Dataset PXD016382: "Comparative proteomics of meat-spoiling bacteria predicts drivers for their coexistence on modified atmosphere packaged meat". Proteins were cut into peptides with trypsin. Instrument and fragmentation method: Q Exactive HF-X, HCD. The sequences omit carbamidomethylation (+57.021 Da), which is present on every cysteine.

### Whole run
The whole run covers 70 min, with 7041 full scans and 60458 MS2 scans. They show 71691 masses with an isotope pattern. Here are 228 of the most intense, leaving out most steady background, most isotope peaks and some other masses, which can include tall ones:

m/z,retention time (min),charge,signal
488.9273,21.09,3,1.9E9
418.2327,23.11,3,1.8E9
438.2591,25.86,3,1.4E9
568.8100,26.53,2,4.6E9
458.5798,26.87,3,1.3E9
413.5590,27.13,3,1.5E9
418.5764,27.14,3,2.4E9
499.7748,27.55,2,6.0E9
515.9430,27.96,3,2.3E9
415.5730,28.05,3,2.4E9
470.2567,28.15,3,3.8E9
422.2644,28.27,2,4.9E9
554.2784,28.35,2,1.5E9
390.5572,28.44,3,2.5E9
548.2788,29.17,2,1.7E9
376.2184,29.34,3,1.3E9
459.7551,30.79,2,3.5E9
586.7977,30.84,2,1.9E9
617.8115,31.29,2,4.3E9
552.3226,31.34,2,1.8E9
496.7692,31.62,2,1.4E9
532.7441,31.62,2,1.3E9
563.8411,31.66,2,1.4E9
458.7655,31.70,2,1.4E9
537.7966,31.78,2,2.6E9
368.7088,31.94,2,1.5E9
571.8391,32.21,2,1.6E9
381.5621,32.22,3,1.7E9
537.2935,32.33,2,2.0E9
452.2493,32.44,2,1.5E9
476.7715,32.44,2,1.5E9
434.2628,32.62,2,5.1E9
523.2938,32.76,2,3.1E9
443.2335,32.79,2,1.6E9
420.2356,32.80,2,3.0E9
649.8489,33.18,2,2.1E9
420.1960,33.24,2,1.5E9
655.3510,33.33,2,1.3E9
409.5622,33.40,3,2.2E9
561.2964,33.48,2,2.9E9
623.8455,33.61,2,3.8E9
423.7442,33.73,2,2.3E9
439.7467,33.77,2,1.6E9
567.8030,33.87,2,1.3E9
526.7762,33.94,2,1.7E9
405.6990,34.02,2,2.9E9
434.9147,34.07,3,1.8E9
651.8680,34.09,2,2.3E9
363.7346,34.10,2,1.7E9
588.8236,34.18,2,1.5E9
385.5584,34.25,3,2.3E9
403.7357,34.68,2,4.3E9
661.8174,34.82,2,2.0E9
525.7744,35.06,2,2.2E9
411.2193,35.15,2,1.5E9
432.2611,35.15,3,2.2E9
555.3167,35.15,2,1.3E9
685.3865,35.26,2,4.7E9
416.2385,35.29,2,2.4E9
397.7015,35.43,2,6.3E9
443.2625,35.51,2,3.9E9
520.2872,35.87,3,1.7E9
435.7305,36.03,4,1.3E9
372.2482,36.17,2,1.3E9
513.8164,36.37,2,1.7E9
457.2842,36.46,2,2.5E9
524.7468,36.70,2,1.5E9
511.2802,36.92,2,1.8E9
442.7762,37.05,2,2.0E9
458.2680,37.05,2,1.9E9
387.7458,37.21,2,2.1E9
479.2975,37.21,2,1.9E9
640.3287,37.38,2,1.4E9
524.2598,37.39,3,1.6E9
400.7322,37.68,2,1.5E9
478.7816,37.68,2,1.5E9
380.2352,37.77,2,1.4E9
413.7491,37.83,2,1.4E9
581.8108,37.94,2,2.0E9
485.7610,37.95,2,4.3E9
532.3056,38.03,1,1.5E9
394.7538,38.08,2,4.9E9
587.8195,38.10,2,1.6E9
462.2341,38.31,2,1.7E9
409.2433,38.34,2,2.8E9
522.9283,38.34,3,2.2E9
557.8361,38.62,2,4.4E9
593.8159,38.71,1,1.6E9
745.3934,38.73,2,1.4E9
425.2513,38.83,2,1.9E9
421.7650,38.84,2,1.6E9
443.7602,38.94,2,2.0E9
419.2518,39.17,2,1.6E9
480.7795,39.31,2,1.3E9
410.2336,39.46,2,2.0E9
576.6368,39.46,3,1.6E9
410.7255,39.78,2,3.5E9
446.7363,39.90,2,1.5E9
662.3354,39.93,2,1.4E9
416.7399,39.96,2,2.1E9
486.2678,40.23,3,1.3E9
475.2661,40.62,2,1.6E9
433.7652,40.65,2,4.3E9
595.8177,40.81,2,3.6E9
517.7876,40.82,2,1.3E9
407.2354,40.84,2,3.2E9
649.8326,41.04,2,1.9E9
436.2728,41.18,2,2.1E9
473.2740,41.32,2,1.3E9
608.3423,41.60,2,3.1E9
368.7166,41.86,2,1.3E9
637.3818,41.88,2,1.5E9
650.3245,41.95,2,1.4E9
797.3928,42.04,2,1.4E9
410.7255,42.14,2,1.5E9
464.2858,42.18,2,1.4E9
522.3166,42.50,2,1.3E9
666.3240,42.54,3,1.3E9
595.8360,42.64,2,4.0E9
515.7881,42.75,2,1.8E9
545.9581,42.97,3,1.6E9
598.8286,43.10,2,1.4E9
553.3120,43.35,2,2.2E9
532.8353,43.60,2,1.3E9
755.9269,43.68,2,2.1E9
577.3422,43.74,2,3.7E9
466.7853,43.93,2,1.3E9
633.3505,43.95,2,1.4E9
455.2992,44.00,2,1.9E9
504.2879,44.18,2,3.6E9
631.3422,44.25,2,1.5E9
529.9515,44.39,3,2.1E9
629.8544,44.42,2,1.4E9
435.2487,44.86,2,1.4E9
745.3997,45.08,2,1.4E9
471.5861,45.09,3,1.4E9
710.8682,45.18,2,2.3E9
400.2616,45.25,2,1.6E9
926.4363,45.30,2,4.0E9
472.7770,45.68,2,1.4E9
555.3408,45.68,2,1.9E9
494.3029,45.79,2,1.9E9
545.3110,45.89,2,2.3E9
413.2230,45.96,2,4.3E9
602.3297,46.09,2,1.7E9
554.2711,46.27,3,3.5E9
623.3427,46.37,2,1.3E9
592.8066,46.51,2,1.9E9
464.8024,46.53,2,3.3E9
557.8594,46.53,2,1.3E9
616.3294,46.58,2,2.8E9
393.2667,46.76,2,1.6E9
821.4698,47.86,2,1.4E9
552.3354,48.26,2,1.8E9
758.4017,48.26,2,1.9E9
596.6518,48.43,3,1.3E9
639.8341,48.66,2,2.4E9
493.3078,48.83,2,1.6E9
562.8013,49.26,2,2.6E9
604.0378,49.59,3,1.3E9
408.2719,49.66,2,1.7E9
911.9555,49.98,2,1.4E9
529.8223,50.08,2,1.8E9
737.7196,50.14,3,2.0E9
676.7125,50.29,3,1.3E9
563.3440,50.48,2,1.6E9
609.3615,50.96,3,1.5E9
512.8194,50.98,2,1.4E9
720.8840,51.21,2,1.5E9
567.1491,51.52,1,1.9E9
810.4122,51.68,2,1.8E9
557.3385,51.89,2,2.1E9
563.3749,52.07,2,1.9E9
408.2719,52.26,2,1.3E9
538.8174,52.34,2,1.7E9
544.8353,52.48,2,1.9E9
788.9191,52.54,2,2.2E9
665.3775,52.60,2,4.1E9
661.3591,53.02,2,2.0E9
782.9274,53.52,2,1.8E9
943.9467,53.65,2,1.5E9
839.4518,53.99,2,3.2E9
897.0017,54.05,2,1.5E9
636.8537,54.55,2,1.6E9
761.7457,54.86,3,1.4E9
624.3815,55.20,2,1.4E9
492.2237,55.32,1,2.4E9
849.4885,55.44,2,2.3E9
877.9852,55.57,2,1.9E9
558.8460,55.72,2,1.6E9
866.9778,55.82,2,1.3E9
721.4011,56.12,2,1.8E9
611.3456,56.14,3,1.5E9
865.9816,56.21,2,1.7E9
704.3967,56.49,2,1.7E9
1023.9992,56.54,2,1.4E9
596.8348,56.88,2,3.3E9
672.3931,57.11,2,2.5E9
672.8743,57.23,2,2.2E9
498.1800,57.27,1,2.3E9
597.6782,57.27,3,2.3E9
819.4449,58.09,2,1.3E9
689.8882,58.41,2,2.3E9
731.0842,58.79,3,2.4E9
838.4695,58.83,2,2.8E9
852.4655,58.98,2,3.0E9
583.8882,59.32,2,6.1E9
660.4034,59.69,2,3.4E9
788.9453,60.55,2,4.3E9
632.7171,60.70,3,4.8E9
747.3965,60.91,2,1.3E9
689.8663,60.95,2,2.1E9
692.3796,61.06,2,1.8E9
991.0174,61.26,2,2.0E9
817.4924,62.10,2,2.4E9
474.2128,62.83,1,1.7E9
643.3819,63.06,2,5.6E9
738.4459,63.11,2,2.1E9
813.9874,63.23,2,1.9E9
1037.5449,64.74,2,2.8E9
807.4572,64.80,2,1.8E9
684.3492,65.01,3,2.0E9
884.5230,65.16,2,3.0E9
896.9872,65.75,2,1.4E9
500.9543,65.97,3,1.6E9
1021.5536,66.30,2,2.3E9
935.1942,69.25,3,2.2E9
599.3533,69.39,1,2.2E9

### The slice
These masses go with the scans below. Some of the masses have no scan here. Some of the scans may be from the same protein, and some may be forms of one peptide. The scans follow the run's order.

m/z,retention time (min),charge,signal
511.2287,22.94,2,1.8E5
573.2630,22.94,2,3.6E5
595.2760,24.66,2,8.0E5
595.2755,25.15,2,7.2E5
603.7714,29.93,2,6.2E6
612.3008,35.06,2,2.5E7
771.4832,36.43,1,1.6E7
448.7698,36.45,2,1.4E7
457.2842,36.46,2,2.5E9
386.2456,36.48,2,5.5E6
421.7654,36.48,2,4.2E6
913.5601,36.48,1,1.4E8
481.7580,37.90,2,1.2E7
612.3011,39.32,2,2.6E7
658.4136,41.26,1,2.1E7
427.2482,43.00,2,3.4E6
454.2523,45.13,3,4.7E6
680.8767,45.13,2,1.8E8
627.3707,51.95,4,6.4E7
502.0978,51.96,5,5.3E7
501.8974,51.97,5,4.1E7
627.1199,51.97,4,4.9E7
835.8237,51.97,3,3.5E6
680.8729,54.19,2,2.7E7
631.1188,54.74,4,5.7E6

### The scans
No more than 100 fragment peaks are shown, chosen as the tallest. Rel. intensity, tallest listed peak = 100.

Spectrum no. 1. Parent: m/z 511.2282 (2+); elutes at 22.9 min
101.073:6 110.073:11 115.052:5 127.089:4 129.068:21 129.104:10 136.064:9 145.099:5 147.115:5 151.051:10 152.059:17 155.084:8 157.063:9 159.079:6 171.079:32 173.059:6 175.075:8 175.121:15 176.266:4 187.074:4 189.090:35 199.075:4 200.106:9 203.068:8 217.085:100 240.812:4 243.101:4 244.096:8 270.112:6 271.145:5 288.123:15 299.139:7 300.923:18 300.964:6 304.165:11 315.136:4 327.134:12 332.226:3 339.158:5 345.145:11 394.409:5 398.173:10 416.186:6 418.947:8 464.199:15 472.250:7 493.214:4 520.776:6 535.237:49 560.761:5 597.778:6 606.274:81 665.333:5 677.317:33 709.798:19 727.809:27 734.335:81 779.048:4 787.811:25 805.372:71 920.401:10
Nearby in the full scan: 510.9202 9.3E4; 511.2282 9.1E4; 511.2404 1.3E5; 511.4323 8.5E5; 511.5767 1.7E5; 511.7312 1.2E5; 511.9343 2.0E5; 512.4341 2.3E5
Rank 1: TDAGAAACER
Certainty: 0.99
From: BMC domain-containing protein (eutM, A0A1D2LKC2)
Peak assignments: AG-CO internal at 101.073, AG internal at 129.068, DA-CO internal at 159.079, y1 at 175.121, DA internal at 187.074, a2 at 189.090, b2-H2O at 199.075, AGA internal at 200.106, b2 at 217.085, DAG internal at 244.096, b3-H2O at 270.112, AGAA internal at 271.145, b3 at 288.123, y2 at 304.165, DAGA internal at 315.136, b4-H2O at 327.134, y6(2+) at 339.158, b4 at 345.145, b5-H2O at 398.173, b5 at 416.186, y3 at 464.199, y4 at 535.237, y5 at 606.274, y6 at 677.317, y7 at 734.335, y8 at 805.372, y9 at 920.401

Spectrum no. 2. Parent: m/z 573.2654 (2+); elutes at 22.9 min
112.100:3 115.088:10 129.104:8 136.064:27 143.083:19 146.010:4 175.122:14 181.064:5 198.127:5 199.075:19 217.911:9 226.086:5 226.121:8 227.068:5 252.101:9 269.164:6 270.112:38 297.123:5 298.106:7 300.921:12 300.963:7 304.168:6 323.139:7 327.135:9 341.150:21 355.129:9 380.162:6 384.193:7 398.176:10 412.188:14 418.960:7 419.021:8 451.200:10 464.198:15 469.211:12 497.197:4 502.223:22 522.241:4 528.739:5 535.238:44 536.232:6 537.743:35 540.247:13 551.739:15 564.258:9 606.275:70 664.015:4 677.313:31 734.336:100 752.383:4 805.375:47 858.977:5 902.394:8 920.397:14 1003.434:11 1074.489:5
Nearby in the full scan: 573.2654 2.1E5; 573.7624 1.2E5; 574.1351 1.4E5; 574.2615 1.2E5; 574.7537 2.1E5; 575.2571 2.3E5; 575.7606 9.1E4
Compared with scan 1, the neutral mass is about 124.07 Da heavier. The two peak together, so the shorter may have broken off the longer in the ion source. Shared peaks include that scan's y2, y3, y4, y5, y6, y7, y8 and y9. Shifted by that mass: that scan's b2 to 341.150 (b4 here), b3 to 412.188 (b5 here), b4 to 469.211 (b6 here), b5 to 540.247 (b7 here).
Rank 1: AAT(-h2o)DAGAAACER
Certainty: 0.70
Close rivals: AATD(-h2o)AGAAACER, probability 0.20
Same sequence; the site is what is uncertain.
From: BMC domain-containing protein (eutM, A0A1D2LKC2)
Peak assignments (first sequence): a2 at 115.088, b2 at 143.083, y1 at 175.122, T(-h2o)D-H2O internal at 181.064, a3 at 198.127, T(-h2o)D internal at 199.075, b3 at 226.121, AT(-h2o)D-H2O internal at 252.101, AT(-h2o)D internal at 270.112, y2 at 304.168, b4-H2O at 323.139, T(-h2o)DAG internal at 327.135, b4 at 341.150, a5 at 384.193, b5 at 412.188, b6-H2O at 451.200, y3 at 464.198, b6 at 469.211, y10(2+) at 502.223, b7-H2O at 522.241, y11-H2O(2+) at 528.739, y4 at 535.238, y11(2+) at 537.743, b7 at 540.247, p-H2O(2+) at 564.258, y5 at 606.275, y6 at 677.313, y7 at 734.336, y8 at 805.375, y9-H2O at 902.394, y9 at 920.397, y10 at 1003.434

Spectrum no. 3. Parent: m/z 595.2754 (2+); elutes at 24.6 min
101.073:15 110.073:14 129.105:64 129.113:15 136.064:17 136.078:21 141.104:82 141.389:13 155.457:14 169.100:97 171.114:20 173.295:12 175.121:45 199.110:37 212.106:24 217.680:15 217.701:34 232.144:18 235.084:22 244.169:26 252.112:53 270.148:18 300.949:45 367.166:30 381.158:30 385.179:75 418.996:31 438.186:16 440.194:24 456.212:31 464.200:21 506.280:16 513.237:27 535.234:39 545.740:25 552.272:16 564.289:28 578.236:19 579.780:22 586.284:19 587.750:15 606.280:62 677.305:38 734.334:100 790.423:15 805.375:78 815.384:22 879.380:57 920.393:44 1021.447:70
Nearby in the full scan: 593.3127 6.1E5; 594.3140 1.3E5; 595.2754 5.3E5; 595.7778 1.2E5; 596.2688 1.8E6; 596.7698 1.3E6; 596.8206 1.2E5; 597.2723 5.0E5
Against scan 1, the neutral mass is about 168.09 Da heavier. Recurring here: scan 1's y1, y3, y4, y5, y6, y7, y8 and y9. Shifted by that mass: scan 1's b2 to 385.179 (b4 here), b3 to 456.212 (b5 here), b4 to 513.237 (b6 here).
Rank 1: (+26)-AATDAGAAACER
Certainty: 0.90
From: BMC domain-containing protein (eutM, A0A1D2LKC2)
Peak assignments: immonium R at 129.113, a2 at 141.104, b2 at 169.100, y1 at 175.121, b3 at 270.148, b4-H2O at 367.166, b4 at 385.179, b5 at 456.212, y3 at 464.200, b6 at 513.237, y4 at 535.234, y5 at 606.280, y6 at 677.305, y7 at 734.334, y8 at 805.375, y9 at 920.393, y10 at 1021.447

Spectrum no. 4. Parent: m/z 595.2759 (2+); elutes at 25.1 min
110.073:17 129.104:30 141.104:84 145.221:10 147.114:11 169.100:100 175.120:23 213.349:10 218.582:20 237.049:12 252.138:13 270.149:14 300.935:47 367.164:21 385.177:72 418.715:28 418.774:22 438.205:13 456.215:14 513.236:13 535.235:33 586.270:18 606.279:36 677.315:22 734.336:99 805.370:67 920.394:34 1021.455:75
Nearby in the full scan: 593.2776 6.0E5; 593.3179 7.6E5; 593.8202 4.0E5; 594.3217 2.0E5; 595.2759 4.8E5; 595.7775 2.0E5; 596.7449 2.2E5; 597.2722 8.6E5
The same precursor as scan 3. Recurring here: that scan's y1, y4, y5, y6, y7, y8, y9 and y10.
Rank 1: (+26)-AATDAGAAACER
Certainty: 0.90
From: BMC domain-containing protein (eutM, A0A1D2LKC2)
Peak assignments: a2 at 141.104, b2 at 169.100, y1 at 175.120, b3-H2O at 252.138, b3 at 270.149, b4-H2O at 367.164, b4 at 385.177, b5-H2O at 438.205, b5 at 456.215, b6 at 513.236, y4 at 535.235, p-H2O(2+) at 586.270, y5 at 606.279, y6 at 677.315, y7 at 734.336, y8 at 805.370, y9 at 920.394, y10 at 1021.455

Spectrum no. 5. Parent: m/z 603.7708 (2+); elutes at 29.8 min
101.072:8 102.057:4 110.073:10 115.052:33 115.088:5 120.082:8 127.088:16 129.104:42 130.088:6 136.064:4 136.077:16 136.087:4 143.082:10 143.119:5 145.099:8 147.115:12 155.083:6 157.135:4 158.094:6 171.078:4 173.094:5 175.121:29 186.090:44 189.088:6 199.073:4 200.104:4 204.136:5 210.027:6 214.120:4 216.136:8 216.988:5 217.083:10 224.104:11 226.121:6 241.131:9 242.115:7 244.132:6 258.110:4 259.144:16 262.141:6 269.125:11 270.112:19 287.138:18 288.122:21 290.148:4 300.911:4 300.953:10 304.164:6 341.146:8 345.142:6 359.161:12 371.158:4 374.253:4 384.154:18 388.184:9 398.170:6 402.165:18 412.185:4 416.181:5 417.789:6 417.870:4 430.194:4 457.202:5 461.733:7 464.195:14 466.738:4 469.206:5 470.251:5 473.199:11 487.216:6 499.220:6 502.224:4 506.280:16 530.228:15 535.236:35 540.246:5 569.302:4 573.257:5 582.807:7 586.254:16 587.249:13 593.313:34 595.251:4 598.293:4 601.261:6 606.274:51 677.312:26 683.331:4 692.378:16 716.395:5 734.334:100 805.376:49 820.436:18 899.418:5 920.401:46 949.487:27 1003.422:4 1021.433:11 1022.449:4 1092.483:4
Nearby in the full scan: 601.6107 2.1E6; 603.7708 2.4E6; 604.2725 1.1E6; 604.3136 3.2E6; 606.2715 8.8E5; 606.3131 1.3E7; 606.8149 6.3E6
Against scan 4, this peptide measures about 16.99 Da heavier. Recurring here: scan 4's y1, y4, y5, y6, y7, y8, y9 and y10. Shifted by that mass: scan 4's b2 to 186.090, b3 to 287.138, b4 to 402.165, b5 to 473.199, b6 to 530.228.
Rank 1: (carb)-AATDAGAAACER
Certainty: 0.90
From: BMC domain-containing protein (eutM, A0A1D2LKC2)
Peak assignments: immonium E at 102.057, b1 at 115.052, AA-CO internal at 115.088, AA internal at 143.082, AT-CO internal at 145.099, AT-H2O internal at 155.083, a2 at 158.094, AT internal at 173.094, y1 at 175.121, b2 at 186.090, TD-CO internal at 189.088, TD-H2O internal at 199.073, AGA internal at 200.104, AAA internal at 214.120, TD internal at 217.083, a3 at 259.144, b3-H2O at 269.125, ATD-H2O internal at 270.112, b3 at 287.138, ATD internal at 288.122, y2 at 304.164, TDAG internal at 345.142, y7-NH3(2+) at 359.161, b4-H2O at 384.154, b4 at 402.165, y3 at 464.195, b5 at 473.199, y10-H2O(2+) at 502.224, b6 at 530.228, y4 at 535.236, p-NH3(2+) at 595.251, b7 at 601.261, y5 at 606.274, y6 at 677.312, y7 at 734.334, y8 at 805.376, y9 at 920.401, y10-H2O at 1003.422, y10 at 1021.433, y11 at 1092.483

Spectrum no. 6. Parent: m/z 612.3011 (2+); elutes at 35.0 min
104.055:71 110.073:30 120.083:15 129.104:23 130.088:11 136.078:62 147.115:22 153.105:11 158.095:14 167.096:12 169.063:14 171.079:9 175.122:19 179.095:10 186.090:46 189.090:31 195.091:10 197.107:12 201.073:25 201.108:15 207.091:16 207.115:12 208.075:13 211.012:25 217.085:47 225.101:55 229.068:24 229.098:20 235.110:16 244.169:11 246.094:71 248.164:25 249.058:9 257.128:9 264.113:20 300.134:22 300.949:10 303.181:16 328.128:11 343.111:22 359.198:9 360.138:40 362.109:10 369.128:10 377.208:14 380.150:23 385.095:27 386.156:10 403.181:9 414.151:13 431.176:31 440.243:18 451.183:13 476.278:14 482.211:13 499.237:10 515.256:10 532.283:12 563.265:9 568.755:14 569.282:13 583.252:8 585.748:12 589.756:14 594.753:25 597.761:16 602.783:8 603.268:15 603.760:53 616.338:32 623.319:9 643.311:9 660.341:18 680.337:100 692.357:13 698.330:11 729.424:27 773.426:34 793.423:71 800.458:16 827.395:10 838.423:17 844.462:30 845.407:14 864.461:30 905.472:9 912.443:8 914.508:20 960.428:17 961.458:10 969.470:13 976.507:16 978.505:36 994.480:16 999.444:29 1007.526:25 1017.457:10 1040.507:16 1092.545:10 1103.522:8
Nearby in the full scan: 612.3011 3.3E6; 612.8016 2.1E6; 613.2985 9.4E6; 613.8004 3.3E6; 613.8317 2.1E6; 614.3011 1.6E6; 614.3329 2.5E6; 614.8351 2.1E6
Rank 1: MNNALGM(ox)VETK
Certainty: 0.99
From: BMC domain-containing protein (eutM, A0A1D2LKC2)
Peak assignments: immonium M at 104.055, y1-H2O at 129.104, y1-NH3 at 130.088, y1 at 147.115, b2-NH3 at 229.068, b2 at 246.094, y2 at 248.164, NNA internal at 300.134, b3-NH3 at 343.111, y3-H2O at 359.198, b3 at 360.138, y3 at 377.208, a4 at 403.181, b4-NH3 at 414.151, b4 at 431.176, y4 at 476.278, y6-CH4SO at 616.338, y5 at 623.319, y6 at 680.337, y7-CH4SO at 729.424, y7 at 793.423, y8-CH4SO at 800.458, y8 at 864.461, b9-CH4SO at 912.443, y9-CH4SO at 914.508, y9 at 978.505, y10 at 1092.545

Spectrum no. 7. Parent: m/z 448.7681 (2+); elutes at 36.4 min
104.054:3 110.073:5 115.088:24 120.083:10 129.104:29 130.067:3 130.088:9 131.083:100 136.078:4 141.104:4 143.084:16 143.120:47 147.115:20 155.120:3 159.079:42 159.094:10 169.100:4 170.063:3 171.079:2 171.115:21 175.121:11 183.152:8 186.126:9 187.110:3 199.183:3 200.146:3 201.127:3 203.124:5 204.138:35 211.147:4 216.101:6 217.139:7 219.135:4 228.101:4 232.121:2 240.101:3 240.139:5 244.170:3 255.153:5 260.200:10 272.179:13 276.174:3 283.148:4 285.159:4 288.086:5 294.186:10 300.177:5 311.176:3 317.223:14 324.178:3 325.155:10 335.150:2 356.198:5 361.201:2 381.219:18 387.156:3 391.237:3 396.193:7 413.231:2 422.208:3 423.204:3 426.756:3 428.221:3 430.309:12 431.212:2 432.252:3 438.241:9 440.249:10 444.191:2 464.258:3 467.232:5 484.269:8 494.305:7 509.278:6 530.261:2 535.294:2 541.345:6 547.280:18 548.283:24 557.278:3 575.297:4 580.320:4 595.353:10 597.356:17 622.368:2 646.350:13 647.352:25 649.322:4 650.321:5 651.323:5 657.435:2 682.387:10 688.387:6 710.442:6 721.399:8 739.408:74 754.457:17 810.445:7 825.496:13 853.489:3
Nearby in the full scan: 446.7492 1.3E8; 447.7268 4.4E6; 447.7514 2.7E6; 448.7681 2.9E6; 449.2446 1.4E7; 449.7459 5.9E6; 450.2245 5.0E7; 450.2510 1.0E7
Rank 1: AAN(-nh3)VQLIGK
Certainty: 0.50
Close rivals: AANVQ(-nh3)LIGK, probability 0.25; something else, probability 0.25
Same sequence; the site is what is uncertain.
From: BMC domain-containing protein (eutM, A0A1D2LKC2), if the peptide is right
Peak assignments (first sequence): a2 at 115.088, y1-H2O at 129.104, y1-NH3 at 130.088, b2 at 143.084, y1 at 147.115, y2-H2O at 186.126, y2-NH3 at 187.110, y2 at 204.138, b3 at 240.101, y3 at 317.223, y4 at 430.309, b5 at 467.232, y5-NH3 at 541.345, b6 at 580.320, y6 at 657.435, y7 at 754.457, y8 at 825.496

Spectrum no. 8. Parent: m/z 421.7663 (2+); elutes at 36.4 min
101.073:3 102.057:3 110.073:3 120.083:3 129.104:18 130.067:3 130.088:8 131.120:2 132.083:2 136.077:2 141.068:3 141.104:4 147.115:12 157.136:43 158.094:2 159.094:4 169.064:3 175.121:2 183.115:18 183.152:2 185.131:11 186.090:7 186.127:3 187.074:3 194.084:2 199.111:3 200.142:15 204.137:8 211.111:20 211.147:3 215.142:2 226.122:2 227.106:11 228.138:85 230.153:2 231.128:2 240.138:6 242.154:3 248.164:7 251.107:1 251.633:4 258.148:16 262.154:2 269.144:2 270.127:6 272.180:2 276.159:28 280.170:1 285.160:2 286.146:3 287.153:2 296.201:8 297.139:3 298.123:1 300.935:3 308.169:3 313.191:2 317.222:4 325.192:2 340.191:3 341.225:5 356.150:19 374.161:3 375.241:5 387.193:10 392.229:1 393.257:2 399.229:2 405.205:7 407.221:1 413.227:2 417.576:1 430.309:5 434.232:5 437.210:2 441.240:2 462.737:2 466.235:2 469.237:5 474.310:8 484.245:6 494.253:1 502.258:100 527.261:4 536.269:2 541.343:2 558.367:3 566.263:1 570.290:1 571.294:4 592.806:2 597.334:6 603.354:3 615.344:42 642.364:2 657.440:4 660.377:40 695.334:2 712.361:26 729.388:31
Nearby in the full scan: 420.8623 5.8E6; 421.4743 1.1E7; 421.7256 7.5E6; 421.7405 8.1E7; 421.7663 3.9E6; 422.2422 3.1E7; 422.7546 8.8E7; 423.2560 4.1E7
Rank 1: ANVQLIGK
Certainty: 0.90
From: BMC domain-containing protein (eutM, A0A1D2LKC2)
Peak assignments: immonium Q at 101.073, y1-H2O at 129.104, y1-NH3 at 130.088, y1 at 147.115, a2 at 158.094, b2-NH3 at 169.064, b2 at 186.090, y2-H2O at 186.127, y2 at 204.137, b3 at 285.160, y3 at 317.222, y4 at 430.309, y5-NH3 at 541.343, y5 at 558.367, y6 at 657.440

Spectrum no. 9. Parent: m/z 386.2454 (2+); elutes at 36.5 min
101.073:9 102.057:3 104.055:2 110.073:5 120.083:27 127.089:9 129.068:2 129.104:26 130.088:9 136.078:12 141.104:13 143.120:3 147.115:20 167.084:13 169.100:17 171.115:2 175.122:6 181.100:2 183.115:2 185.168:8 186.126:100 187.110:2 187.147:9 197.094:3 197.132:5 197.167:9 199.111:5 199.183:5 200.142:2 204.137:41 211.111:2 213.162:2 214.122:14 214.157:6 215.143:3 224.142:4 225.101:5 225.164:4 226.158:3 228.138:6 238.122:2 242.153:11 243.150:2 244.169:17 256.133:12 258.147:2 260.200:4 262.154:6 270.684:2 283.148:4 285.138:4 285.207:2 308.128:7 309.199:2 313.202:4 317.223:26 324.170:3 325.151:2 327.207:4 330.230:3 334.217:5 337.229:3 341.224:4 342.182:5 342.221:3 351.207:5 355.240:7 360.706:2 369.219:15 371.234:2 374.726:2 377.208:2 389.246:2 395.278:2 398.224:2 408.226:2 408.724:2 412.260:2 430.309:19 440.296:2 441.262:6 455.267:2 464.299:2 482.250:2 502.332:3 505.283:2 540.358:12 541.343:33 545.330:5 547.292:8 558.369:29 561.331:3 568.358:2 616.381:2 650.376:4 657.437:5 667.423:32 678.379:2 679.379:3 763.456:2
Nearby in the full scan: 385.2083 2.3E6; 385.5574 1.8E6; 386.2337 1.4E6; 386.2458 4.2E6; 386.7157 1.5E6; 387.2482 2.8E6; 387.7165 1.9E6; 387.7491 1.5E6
Compared with scan 8, this peptide measures about 71.04 Da lighter. The two peak together, so the shorter may have broken off the longer in the ion source. The peaks in common include scan 8's y1, y2, y3, y4, y5 and y6. Moved by the same mass: that scan's b3 to 214.122 (b2 here).
Rank 1: NVQLIGK
Certainty: 0.99
From: BMC domain-containing protein (eutM, A0A1D2LKC2)
Peak assignments: immonium Q at 101.073, y1-H2O at 129.104, y1-NH3 at 130.088, y1 at 147.115, a2 at 186.126, y2-NH3 at 187.110, b2-NH3 at 197.094, y2 at 204.137, b2 at 214.122, y3 at 317.223, b3-H2O at 324.170, VQL internal at 341.224, b3 at 342.182, QLI internal at 355.240, QLIG internal at 412.260, y4 at 430.309, b4 at 455.267, a5 at 540.358, y5-NH3 at 541.343, y5 at 558.369, b5 at 568.358, y6 at 657.437

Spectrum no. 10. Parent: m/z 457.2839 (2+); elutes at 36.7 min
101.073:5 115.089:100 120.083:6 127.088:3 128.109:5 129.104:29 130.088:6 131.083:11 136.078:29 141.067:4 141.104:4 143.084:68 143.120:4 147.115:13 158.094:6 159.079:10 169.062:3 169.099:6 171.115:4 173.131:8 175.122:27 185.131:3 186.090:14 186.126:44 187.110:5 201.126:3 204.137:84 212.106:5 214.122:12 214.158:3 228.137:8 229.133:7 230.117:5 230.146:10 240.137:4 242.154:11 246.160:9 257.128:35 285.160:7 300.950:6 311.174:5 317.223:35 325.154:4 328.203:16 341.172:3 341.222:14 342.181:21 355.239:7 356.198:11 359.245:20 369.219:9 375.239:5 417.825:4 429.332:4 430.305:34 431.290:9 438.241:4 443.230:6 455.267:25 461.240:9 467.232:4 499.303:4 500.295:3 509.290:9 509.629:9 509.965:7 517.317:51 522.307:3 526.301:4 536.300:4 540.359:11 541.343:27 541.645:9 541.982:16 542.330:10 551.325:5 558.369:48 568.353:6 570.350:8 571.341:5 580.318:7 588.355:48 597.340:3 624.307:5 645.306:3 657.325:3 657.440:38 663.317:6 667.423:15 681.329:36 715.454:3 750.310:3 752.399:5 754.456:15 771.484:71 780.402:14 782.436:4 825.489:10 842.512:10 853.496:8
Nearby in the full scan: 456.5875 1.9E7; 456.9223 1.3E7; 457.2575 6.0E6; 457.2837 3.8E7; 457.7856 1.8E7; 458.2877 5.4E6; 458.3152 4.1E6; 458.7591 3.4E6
Against scan 8, this peptide measures about 71.04 Da heavier. The two peak together, so the shorter may have broken off the longer in the ion source. Recurring here: scan 8's y1, y2, y3, y4, y5 and y6. Shifted by that mass: scan 8's b2 to 257.128 (b3 here), b3 to 356.198 (b4 here).
Rank 1: AANVQLIGK
Certainty: 0.99
From: BMC domain-containing protein (eutM, A0A1D2LKC2)
Peak assignments: immonium Q at 101.073, a2 at 115.089, y1-H2O at 129.104, y1-NH3 at 130.088, b2 at 143.084, IG-CO internal at 143.120, y1 at 147.115, AN-CO internal at 158.094, IG internal at 171.115, AN internal at 186.090, y2-H2O at 186.126, y2-NH3 at 187.110, y2 at 204.137, NV internal at 214.122, QL-CO internal at 214.158, VQ internal at 228.137, a3 at 229.133, QL internal at 242.154, b3 at 257.128, ANV internal at 285.160, y3 at 317.223, a4 at 328.203, VQL internal at 341.222, NVQ internal at 342.181, QLI internal at 355.239, b4 at 356.198, y4 at 430.305, NVQL internal at 455.267, b5-NH3 at 467.232, y5-NH3 at 541.343, y5 at 558.369, b6-NH3 at 580.318, b6 at 597.340, y6 at 657.440, y7-NH3 at 754.456, y7 at 771.484, y8-NH3 at 825.489

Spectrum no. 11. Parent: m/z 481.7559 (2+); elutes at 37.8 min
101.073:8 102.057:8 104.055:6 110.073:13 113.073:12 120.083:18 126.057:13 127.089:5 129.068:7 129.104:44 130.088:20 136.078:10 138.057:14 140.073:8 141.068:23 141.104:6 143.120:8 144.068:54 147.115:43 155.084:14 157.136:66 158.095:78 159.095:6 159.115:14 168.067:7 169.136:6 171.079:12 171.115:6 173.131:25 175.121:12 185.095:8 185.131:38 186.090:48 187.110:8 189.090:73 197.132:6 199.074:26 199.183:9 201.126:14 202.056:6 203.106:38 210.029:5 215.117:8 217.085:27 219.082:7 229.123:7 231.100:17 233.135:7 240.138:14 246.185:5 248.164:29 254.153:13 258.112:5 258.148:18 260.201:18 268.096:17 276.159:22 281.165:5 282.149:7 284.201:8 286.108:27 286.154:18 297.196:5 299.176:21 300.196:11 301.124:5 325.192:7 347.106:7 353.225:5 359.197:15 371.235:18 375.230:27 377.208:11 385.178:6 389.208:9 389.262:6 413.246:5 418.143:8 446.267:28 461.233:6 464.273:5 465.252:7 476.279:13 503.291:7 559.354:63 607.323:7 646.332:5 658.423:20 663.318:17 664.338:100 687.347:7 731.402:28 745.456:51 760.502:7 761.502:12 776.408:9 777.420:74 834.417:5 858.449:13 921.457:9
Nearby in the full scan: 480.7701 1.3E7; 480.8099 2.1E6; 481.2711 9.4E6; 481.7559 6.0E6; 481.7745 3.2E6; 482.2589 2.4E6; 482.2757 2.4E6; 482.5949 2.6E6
Compared with scan 6, the neutral mass is about 261.09 Da lighter. The peaks in common include that scan's y1, y2, y3 and y4.
Rank 1: NALGMVETK
Certainty: 0.90
From: BMC domain-containing protein (eutM, A0A1D2LKC2)
Peak assignments: immonium E at 102.057, immonium M at 104.055, y1-H2O at 129.104, y1-NH3 at 130.088, y1 at 147.115, a2 at 158.095, b2 at 186.090, y2 at 248.164, b3-H2O at 281.165, b3-NH3 at 282.149, b3 at 299.176, y3-H2O at 359.197, y3 at 377.208, y4 at 476.279, y5 at 607.323, y6-H2O at 646.332, y6 at 664.338

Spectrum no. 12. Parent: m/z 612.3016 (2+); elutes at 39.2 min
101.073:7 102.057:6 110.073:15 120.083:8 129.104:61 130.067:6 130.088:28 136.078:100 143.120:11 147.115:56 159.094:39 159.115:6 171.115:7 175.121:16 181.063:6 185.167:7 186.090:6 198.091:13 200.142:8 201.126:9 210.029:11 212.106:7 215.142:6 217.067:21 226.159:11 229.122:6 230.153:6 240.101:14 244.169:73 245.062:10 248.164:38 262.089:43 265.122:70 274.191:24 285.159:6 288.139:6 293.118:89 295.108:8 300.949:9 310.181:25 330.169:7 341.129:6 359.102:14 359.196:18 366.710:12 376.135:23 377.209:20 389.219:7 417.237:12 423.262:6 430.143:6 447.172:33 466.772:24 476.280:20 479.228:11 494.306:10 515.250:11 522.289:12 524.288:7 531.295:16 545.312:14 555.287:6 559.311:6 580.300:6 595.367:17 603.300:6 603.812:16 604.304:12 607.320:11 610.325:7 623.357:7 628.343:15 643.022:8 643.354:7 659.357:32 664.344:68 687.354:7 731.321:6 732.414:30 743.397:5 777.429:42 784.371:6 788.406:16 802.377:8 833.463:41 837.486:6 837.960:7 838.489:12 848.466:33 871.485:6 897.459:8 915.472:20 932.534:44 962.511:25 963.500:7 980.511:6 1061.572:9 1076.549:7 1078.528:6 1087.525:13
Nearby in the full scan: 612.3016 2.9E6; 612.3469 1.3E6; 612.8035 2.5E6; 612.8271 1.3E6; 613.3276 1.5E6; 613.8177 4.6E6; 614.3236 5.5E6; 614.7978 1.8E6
Same precursor as scan 6, but 4 min later. A modification may sit on another residue here, which would move the fragments between the two sites. The peaks in common include scan 6's y1, y2, y3 and y4.
Rank 1: M(ox)NNALGMVETK
Certainty: 0.99
From: BMC domain-containing protein (eutM, A0A1D2LKC2)
Peak assignments: immonium E at 102.057, y1-H2O at 129.104, y1-NH3 at 130.088, y1 at 147.115, b2-CH4SO at 198.091, y2-H2O at 230.153, b2-NH3 at 245.062, y2 at 248.164, b2 at 262.089, GMV internal at 288.139, VET internal at 330.169, y3-H2O at 359.196, b3 at 376.135, y3 at 377.209, y7(2+) at 389.219, b4-NH3 at 430.143, b4 at 447.172, y4 at 476.280, p-CH4SO(2+) at 580.300, p-H2O(2+) at 603.300, y5 at 607.320, y6 at 664.344, y7 at 777.429, y8 at 848.466, y9 at 962.511, y10 at 1076.549

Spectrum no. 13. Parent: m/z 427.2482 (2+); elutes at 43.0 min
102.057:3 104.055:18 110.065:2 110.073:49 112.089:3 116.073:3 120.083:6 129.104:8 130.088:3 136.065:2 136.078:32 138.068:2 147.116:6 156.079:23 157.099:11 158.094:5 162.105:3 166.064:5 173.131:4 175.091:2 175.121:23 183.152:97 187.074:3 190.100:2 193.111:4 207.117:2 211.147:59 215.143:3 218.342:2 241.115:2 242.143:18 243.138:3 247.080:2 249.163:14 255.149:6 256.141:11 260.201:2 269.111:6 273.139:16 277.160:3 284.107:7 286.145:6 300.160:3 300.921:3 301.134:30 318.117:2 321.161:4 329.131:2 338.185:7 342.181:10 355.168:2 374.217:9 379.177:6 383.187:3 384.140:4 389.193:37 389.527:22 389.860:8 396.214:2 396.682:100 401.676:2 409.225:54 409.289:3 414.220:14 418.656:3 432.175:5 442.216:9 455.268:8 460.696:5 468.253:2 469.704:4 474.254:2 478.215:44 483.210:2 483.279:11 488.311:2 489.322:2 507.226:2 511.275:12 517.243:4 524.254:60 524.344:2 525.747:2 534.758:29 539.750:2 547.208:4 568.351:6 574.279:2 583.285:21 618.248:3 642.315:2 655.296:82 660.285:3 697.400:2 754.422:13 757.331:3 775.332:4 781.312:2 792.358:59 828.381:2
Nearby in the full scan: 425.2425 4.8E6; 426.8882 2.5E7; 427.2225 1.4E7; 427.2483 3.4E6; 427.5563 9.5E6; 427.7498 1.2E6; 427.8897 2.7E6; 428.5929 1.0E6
Rank 1: VGELLSVH
Certainty: 0.90
From: BMC domain-containing protein (eutM, A0A1D2LKC2)
Peak assignments: immonium E at 102.057, immonium H at 110.073, a2 at 129.104, y1-H2O at 138.068, y1 at 156.079, b2 at 157.099, y2 at 255.149, b3 at 286.145, y3 at 342.181, y4 at 455.268, y5 at 568.351, y6 at 697.400, y7 at 754.422

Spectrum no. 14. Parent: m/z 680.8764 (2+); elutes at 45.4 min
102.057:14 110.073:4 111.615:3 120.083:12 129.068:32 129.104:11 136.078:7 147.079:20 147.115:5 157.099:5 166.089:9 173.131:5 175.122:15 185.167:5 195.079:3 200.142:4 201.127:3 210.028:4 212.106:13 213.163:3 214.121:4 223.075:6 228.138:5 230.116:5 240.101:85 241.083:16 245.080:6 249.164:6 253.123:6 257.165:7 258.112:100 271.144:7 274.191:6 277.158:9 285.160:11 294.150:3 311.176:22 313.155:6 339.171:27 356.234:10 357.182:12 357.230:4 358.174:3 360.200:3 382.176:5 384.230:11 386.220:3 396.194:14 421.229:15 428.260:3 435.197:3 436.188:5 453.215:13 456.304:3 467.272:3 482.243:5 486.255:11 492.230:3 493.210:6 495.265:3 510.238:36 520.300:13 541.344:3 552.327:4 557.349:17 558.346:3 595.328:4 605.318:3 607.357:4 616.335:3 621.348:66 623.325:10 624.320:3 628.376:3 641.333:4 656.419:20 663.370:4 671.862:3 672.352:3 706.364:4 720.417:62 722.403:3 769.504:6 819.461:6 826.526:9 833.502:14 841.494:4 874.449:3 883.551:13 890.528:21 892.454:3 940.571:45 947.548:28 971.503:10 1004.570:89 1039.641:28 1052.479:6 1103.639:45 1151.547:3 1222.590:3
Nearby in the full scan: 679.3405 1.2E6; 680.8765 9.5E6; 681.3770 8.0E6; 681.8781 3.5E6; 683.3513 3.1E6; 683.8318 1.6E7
Rank 1: EQVGGGLVTVM(ox)VR
Certainty: 0.99
From: BMC domain-containing protein (eutM, A0A1D2LKC2)
Peak assignments: a1 at 102.057, VG-CO internal at 129.104, VG internal at 157.099, VT-CO internal at 173.131, y1 at 175.122, LV-CO internal at 185.167, QV-CO internal at 200.142, VT internal at 201.127, LV internal at 213.163, VGG internal at 214.121, QV internal at 228.138, a2 at 230.116, b2-H2O at 240.101, b2-NH3 at 241.083, y2-NH3 at 257.165, b2 at 258.112, VGGG internal at 271.144, y2 at 274.191, QVG internal at 285.160, b3-H2O at 339.171, b3 at 357.182, y3-CH4SO at 357.230, b4-H2O at 396.194, y3 at 421.229, b5-H2O at 453.215, b6-H2O at 510.238, y4 at 520.300, y11(2+) at 552.327, y5-CH4SO at 557.349, y5 at 621.348, b7-H2O at 623.325, b7 at 641.333, y6-CH4SO at 656.419, y6 at 720.417, y7-CH4SO at 769.504, y8-CH4SO at 826.526, y7 at 833.502, y9-CH4SO at 883.551, y8 at 890.528, y10-CH4SO at 940.571, y9 at 947.548, y10 at 1004.570, y11-CH4SO at 1039.641, y11 at 1103.639

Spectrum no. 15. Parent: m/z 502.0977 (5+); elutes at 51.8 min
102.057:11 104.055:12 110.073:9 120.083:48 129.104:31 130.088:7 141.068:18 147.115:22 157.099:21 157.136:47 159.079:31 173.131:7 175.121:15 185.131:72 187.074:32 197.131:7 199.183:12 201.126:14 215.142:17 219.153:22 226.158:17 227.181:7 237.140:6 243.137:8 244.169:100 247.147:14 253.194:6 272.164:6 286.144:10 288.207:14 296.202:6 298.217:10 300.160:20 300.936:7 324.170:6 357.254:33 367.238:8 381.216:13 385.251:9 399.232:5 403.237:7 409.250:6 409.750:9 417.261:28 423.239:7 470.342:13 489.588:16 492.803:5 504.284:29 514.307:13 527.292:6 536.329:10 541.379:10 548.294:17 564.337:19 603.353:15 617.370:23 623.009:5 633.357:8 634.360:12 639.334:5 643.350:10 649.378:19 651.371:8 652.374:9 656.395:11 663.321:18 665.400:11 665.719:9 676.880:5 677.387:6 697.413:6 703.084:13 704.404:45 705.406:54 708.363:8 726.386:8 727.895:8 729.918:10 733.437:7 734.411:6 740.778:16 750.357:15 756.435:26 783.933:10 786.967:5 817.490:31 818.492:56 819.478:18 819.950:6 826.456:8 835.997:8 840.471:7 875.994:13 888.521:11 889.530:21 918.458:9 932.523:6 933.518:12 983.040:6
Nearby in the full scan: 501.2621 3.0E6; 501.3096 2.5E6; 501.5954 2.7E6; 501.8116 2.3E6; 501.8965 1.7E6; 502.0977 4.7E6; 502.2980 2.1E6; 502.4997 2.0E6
Rank 1: VGELLSVHVIPRPHTDVDAILPK isolated at M+1
Certainty: 0.99
From: BMC domain-containing protein (eutM, A0A1D2LKC2)
Peak assignments: immonium E at 102.057, immonium H at 110.073, a2 at 129.104, y1-NH3 at 130.088, y1 at 147.115, b2 at 157.099, y2-H2O at 226.158, y2 at 244.169, b3 at 286.144, AIL internal at 298.217, GEL internal at 300.160, SVH internal at 324.170, y3 at 357.254, b4-H2O at 381.216, b4 at 399.232, SVHV internal at 423.239, y4 at 470.342, y5 at 541.379, y16(3+) at 603.353, y19(3+) at 703.084, y13(2+) at 729.918, y20(3+) at 740.778, y15(2+) at 835.997, b16(2+) at 875.994, b18(2+) at 983.040

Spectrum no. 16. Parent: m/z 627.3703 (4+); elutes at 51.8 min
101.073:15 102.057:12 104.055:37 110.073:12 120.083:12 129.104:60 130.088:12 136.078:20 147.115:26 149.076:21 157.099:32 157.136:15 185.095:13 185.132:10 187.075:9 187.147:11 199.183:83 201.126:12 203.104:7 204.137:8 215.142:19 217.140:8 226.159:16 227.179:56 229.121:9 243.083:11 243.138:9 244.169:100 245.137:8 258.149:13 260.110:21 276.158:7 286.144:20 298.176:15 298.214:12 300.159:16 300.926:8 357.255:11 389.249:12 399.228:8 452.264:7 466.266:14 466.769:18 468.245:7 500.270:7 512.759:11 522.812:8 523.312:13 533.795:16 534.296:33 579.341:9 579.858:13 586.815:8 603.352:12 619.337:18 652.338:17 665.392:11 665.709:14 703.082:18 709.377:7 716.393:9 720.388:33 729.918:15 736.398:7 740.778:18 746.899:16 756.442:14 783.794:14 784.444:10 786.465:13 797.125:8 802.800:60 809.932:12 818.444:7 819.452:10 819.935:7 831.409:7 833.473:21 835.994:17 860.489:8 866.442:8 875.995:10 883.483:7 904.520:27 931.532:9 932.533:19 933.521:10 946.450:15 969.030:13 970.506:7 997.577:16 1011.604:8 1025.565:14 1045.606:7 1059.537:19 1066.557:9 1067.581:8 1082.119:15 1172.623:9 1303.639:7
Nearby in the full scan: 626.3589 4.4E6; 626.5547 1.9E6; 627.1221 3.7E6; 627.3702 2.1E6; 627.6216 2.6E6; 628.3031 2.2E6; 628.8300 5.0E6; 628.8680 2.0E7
Rank 1: VGELLSVHVIPRPHTDVDAILPK isolated at M+1
Certainty: 0.99
From: BMC domain-containing protein (eutM, A0A1D2LKC2)
Peak assignments: immonium E at 102.057, immonium H at 110.073, a2 at 129.104, y1-NH3 at 130.088, y1 at 147.115, b2 at 157.099, y2-H2O at 226.159, y2 at 244.169, a3 at 258.149, b3 at 286.144, AIL internal at 298.214, GEL internal at 300.159, y3 at 357.255, b4 at 399.228, y16(3+) at 603.352, y18(3+) at 665.392, y19(3+) at 703.082, y13(2+) at 729.918, y20(3+) at 740.778, y21(3+) at 783.794, y14(2+) at 786.465, y22(3+) at 802.800, y15(2+) at 835.994, b16(2+) at 875.995, y16(2+) at 904.520, y18(2+) at 997.577, y19-NH3(2+) at 1045.606

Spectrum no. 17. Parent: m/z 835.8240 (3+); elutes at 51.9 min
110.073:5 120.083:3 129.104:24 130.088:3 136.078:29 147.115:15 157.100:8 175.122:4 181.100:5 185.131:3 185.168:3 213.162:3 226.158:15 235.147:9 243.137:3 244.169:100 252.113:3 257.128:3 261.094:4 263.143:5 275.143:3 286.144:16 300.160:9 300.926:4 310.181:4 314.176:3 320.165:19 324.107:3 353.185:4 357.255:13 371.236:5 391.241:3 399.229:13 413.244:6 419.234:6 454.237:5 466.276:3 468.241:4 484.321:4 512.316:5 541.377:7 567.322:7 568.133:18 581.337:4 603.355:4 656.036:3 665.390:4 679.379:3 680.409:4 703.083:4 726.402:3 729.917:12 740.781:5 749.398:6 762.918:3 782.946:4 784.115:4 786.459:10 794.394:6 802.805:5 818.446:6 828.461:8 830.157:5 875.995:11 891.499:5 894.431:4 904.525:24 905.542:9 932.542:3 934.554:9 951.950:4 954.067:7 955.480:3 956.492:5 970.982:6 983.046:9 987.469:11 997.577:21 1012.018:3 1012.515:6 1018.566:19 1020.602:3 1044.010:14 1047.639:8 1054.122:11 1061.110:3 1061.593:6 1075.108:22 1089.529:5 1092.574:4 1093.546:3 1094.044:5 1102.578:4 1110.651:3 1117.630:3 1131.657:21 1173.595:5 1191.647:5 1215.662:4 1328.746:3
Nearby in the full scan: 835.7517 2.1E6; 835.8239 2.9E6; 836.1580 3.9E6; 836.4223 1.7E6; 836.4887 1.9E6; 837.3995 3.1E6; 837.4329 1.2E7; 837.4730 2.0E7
Rank 1: VGELLSVHVIPRPHTDVDAILPK
Certainty: 0.99
From: BMC domain-containing protein (eutM, A0A1D2LKC2)
Peak assignments: immonium H at 110.073, a2 at 129.104, y1-NH3 at 130.088, y1 at 147.115, b2 at 157.100, AI internal at 185.131, VI-CO internal at 185.168, VI internal at 213.162, y2-H2O at 226.158, EL internal at 243.137, y2 at 244.169, b3 at 286.144, GEL internal at 300.160, y3 at 357.255, a4 at 371.236, b4 at 399.229, GELL internal at 413.244, a5 at 484.321, b5 at 512.316, y5 at 541.377, b6-H2O at 581.337, b7-H2O at 680.409, y13(2+) at 729.917, y20(3+) at 740.781, y14(2+) at 786.459, y22(3+) at 802.805, b16(2+) at 875.995, y16(2+) at 904.525, b9 at 934.554, y17(2+) at 954.067, b18(2+) at 983.046, y18(2+) at 997.577, b19(2+) at 1018.566, b10 at 1047.639, y19(2+) at 1054.122, b20(2+) at 1075.108, b21(2+) at 1131.657

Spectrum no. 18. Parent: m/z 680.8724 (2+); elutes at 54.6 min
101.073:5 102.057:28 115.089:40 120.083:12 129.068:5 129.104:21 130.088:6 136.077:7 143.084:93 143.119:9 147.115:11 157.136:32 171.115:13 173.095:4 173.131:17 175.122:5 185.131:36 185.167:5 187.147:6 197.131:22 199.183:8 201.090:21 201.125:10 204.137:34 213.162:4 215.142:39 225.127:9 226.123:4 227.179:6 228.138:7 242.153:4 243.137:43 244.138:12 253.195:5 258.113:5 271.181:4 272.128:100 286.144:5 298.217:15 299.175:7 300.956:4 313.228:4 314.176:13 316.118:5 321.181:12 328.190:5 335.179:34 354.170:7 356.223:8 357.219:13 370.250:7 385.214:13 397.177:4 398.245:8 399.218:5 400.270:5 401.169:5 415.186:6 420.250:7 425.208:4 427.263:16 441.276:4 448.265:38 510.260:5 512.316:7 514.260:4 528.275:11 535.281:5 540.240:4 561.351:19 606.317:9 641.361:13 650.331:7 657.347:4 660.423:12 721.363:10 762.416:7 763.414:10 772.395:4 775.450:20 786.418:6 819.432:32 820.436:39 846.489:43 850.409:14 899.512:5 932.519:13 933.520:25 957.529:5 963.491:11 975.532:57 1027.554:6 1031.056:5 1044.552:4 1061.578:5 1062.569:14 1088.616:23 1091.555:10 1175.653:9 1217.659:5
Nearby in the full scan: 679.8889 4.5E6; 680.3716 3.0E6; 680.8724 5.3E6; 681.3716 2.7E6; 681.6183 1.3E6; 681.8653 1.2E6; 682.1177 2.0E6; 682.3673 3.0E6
Rank 1: AAEIEADVILMGK isolated at M+1
Certainty: 0.90
From: Uridylate kinase (pyrH, A0A1D2LKR8)
Peak assignments: immonium E at 102.057, a2 at 115.089, y1-H2O at 129.104, y1-NH3 at 130.088, b2 at 143.084, y1 at 147.115, y2 at 204.137, b3 at 272.128, ADV internal at 286.144, AEI internal at 314.176, EAD internal at 316.118, DVI internal at 328.190, y3 at 335.179, a4 at 357.219, b4 at 385.214, EADV internal at 415.186, DVIL internal at 441.276, y4 at 448.265, b5 at 514.260, y5 at 561.351, y6 at 660.423, y7 at 775.450, y8 at 846.489, y9-H2O at 957.529, y9 at 975.532, y10 at 1088.616, y11 at 1217.659
Probable co-eluting peptide: AILELGGVADVSSK, charge 2, m/z 679.89; its peaks: b2 at 185.131, b3 at 298.217, y3 at 321.181, y4 at 420.250, b4 at 427.263, y5 at 535.281, y6 at 606.317, y8 at 762.416, y9 at 819.432, y10 at 932.519

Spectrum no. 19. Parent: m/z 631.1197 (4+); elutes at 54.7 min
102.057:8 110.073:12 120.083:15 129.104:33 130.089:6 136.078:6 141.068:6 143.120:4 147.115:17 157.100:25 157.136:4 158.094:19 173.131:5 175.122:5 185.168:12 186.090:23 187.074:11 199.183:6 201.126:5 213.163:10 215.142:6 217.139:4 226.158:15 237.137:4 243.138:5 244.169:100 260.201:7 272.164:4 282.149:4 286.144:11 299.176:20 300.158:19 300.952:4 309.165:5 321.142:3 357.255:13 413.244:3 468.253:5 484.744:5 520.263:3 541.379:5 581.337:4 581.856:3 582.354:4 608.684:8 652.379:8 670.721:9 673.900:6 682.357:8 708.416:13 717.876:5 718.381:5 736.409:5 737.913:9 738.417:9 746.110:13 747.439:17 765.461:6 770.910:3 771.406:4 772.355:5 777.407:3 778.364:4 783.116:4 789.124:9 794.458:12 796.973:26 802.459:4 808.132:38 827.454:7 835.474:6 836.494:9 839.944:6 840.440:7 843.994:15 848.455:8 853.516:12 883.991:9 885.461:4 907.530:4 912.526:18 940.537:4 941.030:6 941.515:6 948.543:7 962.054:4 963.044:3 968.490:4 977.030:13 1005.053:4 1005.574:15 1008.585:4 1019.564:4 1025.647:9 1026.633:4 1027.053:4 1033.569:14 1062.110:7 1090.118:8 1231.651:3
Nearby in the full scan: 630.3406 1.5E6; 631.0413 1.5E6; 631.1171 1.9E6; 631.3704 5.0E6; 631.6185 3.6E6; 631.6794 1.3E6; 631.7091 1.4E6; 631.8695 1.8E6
Rank 1: VGELLSVHVIPRPH(ox)TDVDAILPK
Certainty: 0.35
Close rivals: VGELLSVHVIPRP(ox)HTDVDAILPK, probability 0.20; VGELLSVHVIP(ox)RPHTDVDAILPK, probability 0.20; something else, probability 0.25
Same sequence; the site is what is uncertain.
From: BMC domain-containing protein (eutM, A0A1D2LKC2), if the peptide is right
Peak assignments (first sequence): immonium E at 102.057, immonium H at 110.073, a2 at 129.104, y1-NH3 at 130.089, y1 at 147.115, b2 at 157.100, LS-CO internal at 173.131, VI-CO internal at 185.168, GE internal at 187.074, LS internal at 201.126, VI internal at 213.163, EL-CO internal at 215.142, y2-H2O at 226.158, VH internal at 237.137, EL internal at 243.138, y2 at 244.169, GEL-H2O internal at 282.149, b3 at 286.144, GEL internal at 300.158, y3 at 357.255, GELL internal at 413.244, y5 at 541.379, b6-H2O at 581.337, y16(3+) at 608.684, y18(3+) at 670.721, y19(3+) at 708.416, y13(2+) at 737.913, y13(2+) isotope at 738.417, y20(3+) at 746.110, y21(3+) at 789.124, y14(2+) at 794.458, y22(3+) at 808.132, b8 at 835.474, y15(2+) at 843.994, b16(2+) at 883.991, y16(2+) at 912.526, y17(2+) at 962.054, y18(2+) at 1005.574, y19(2+) at 1062.110

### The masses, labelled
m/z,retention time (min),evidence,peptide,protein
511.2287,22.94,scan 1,TDAGAAACER,eutM
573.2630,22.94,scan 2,AAT(-h2o)DAGAAACER (site uncertain),eutM
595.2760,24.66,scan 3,(+26)-AATDAGAAACER,eutM
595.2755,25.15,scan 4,(+26)-AATDAGAAACER,eutM
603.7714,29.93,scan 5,(carb)-AATDAGAAACER,eutM
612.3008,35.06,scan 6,MNNALGM(ox)VETK,eutM
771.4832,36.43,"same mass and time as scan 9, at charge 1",NVQLIGK,eutM
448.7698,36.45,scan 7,AAN(-nh3)VQLIGK (only a guess),"eutM, if the peptide is right"
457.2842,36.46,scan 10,AANVQLIGK,eutM
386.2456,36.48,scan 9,NVQLIGK,eutM
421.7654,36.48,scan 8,ANVQLIGK,eutM
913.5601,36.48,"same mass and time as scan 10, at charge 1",AANVQLIGK,eutM
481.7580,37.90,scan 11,NALGMVETK,eutM
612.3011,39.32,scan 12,M(ox)NNALGMVETK,eutM
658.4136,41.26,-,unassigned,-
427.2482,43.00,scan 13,VGELLSVH,eutM
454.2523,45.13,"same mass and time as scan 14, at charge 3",EQVGGGLVTVM(ox)VR,eutM
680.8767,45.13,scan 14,EQVGGGLVTVM(ox)VR,eutM
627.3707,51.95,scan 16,VGELLSVHVIPRPHTDVDAILPK isolated at M+1,eutM
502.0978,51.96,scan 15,VGELLSVHVIPRPHTDVDAILPK isolated at M+1,eutM
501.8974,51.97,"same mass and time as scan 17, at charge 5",VGELLSVHVIPRPHTDVDAILPK,eutM
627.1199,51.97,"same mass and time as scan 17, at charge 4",VGELLSVHVIPRPHTDVDAILPK,eutM
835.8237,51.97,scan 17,VGELLSVHVIPRPHTDVDAILPK,eutM
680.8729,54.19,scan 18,AAEIEADVILMGK isolated at M+1,pyrH
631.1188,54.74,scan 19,VGELLSVHVIPRPH(ox)TDVDAILPK (only a guess),"eutM, if the peptide is right"

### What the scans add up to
- Scans 1, 2, 3, 4, 5, 6, 8, 9, 10, 11, 12, 13, 14, 15, 16 and 17: 10 peptides of BMC domain-containing protein (eutM, A0A1D2LKC2). These scans cover residues 1-11, 26-47 and 55-89 of its 89 residues. Scans 7 and 19 may belong here too.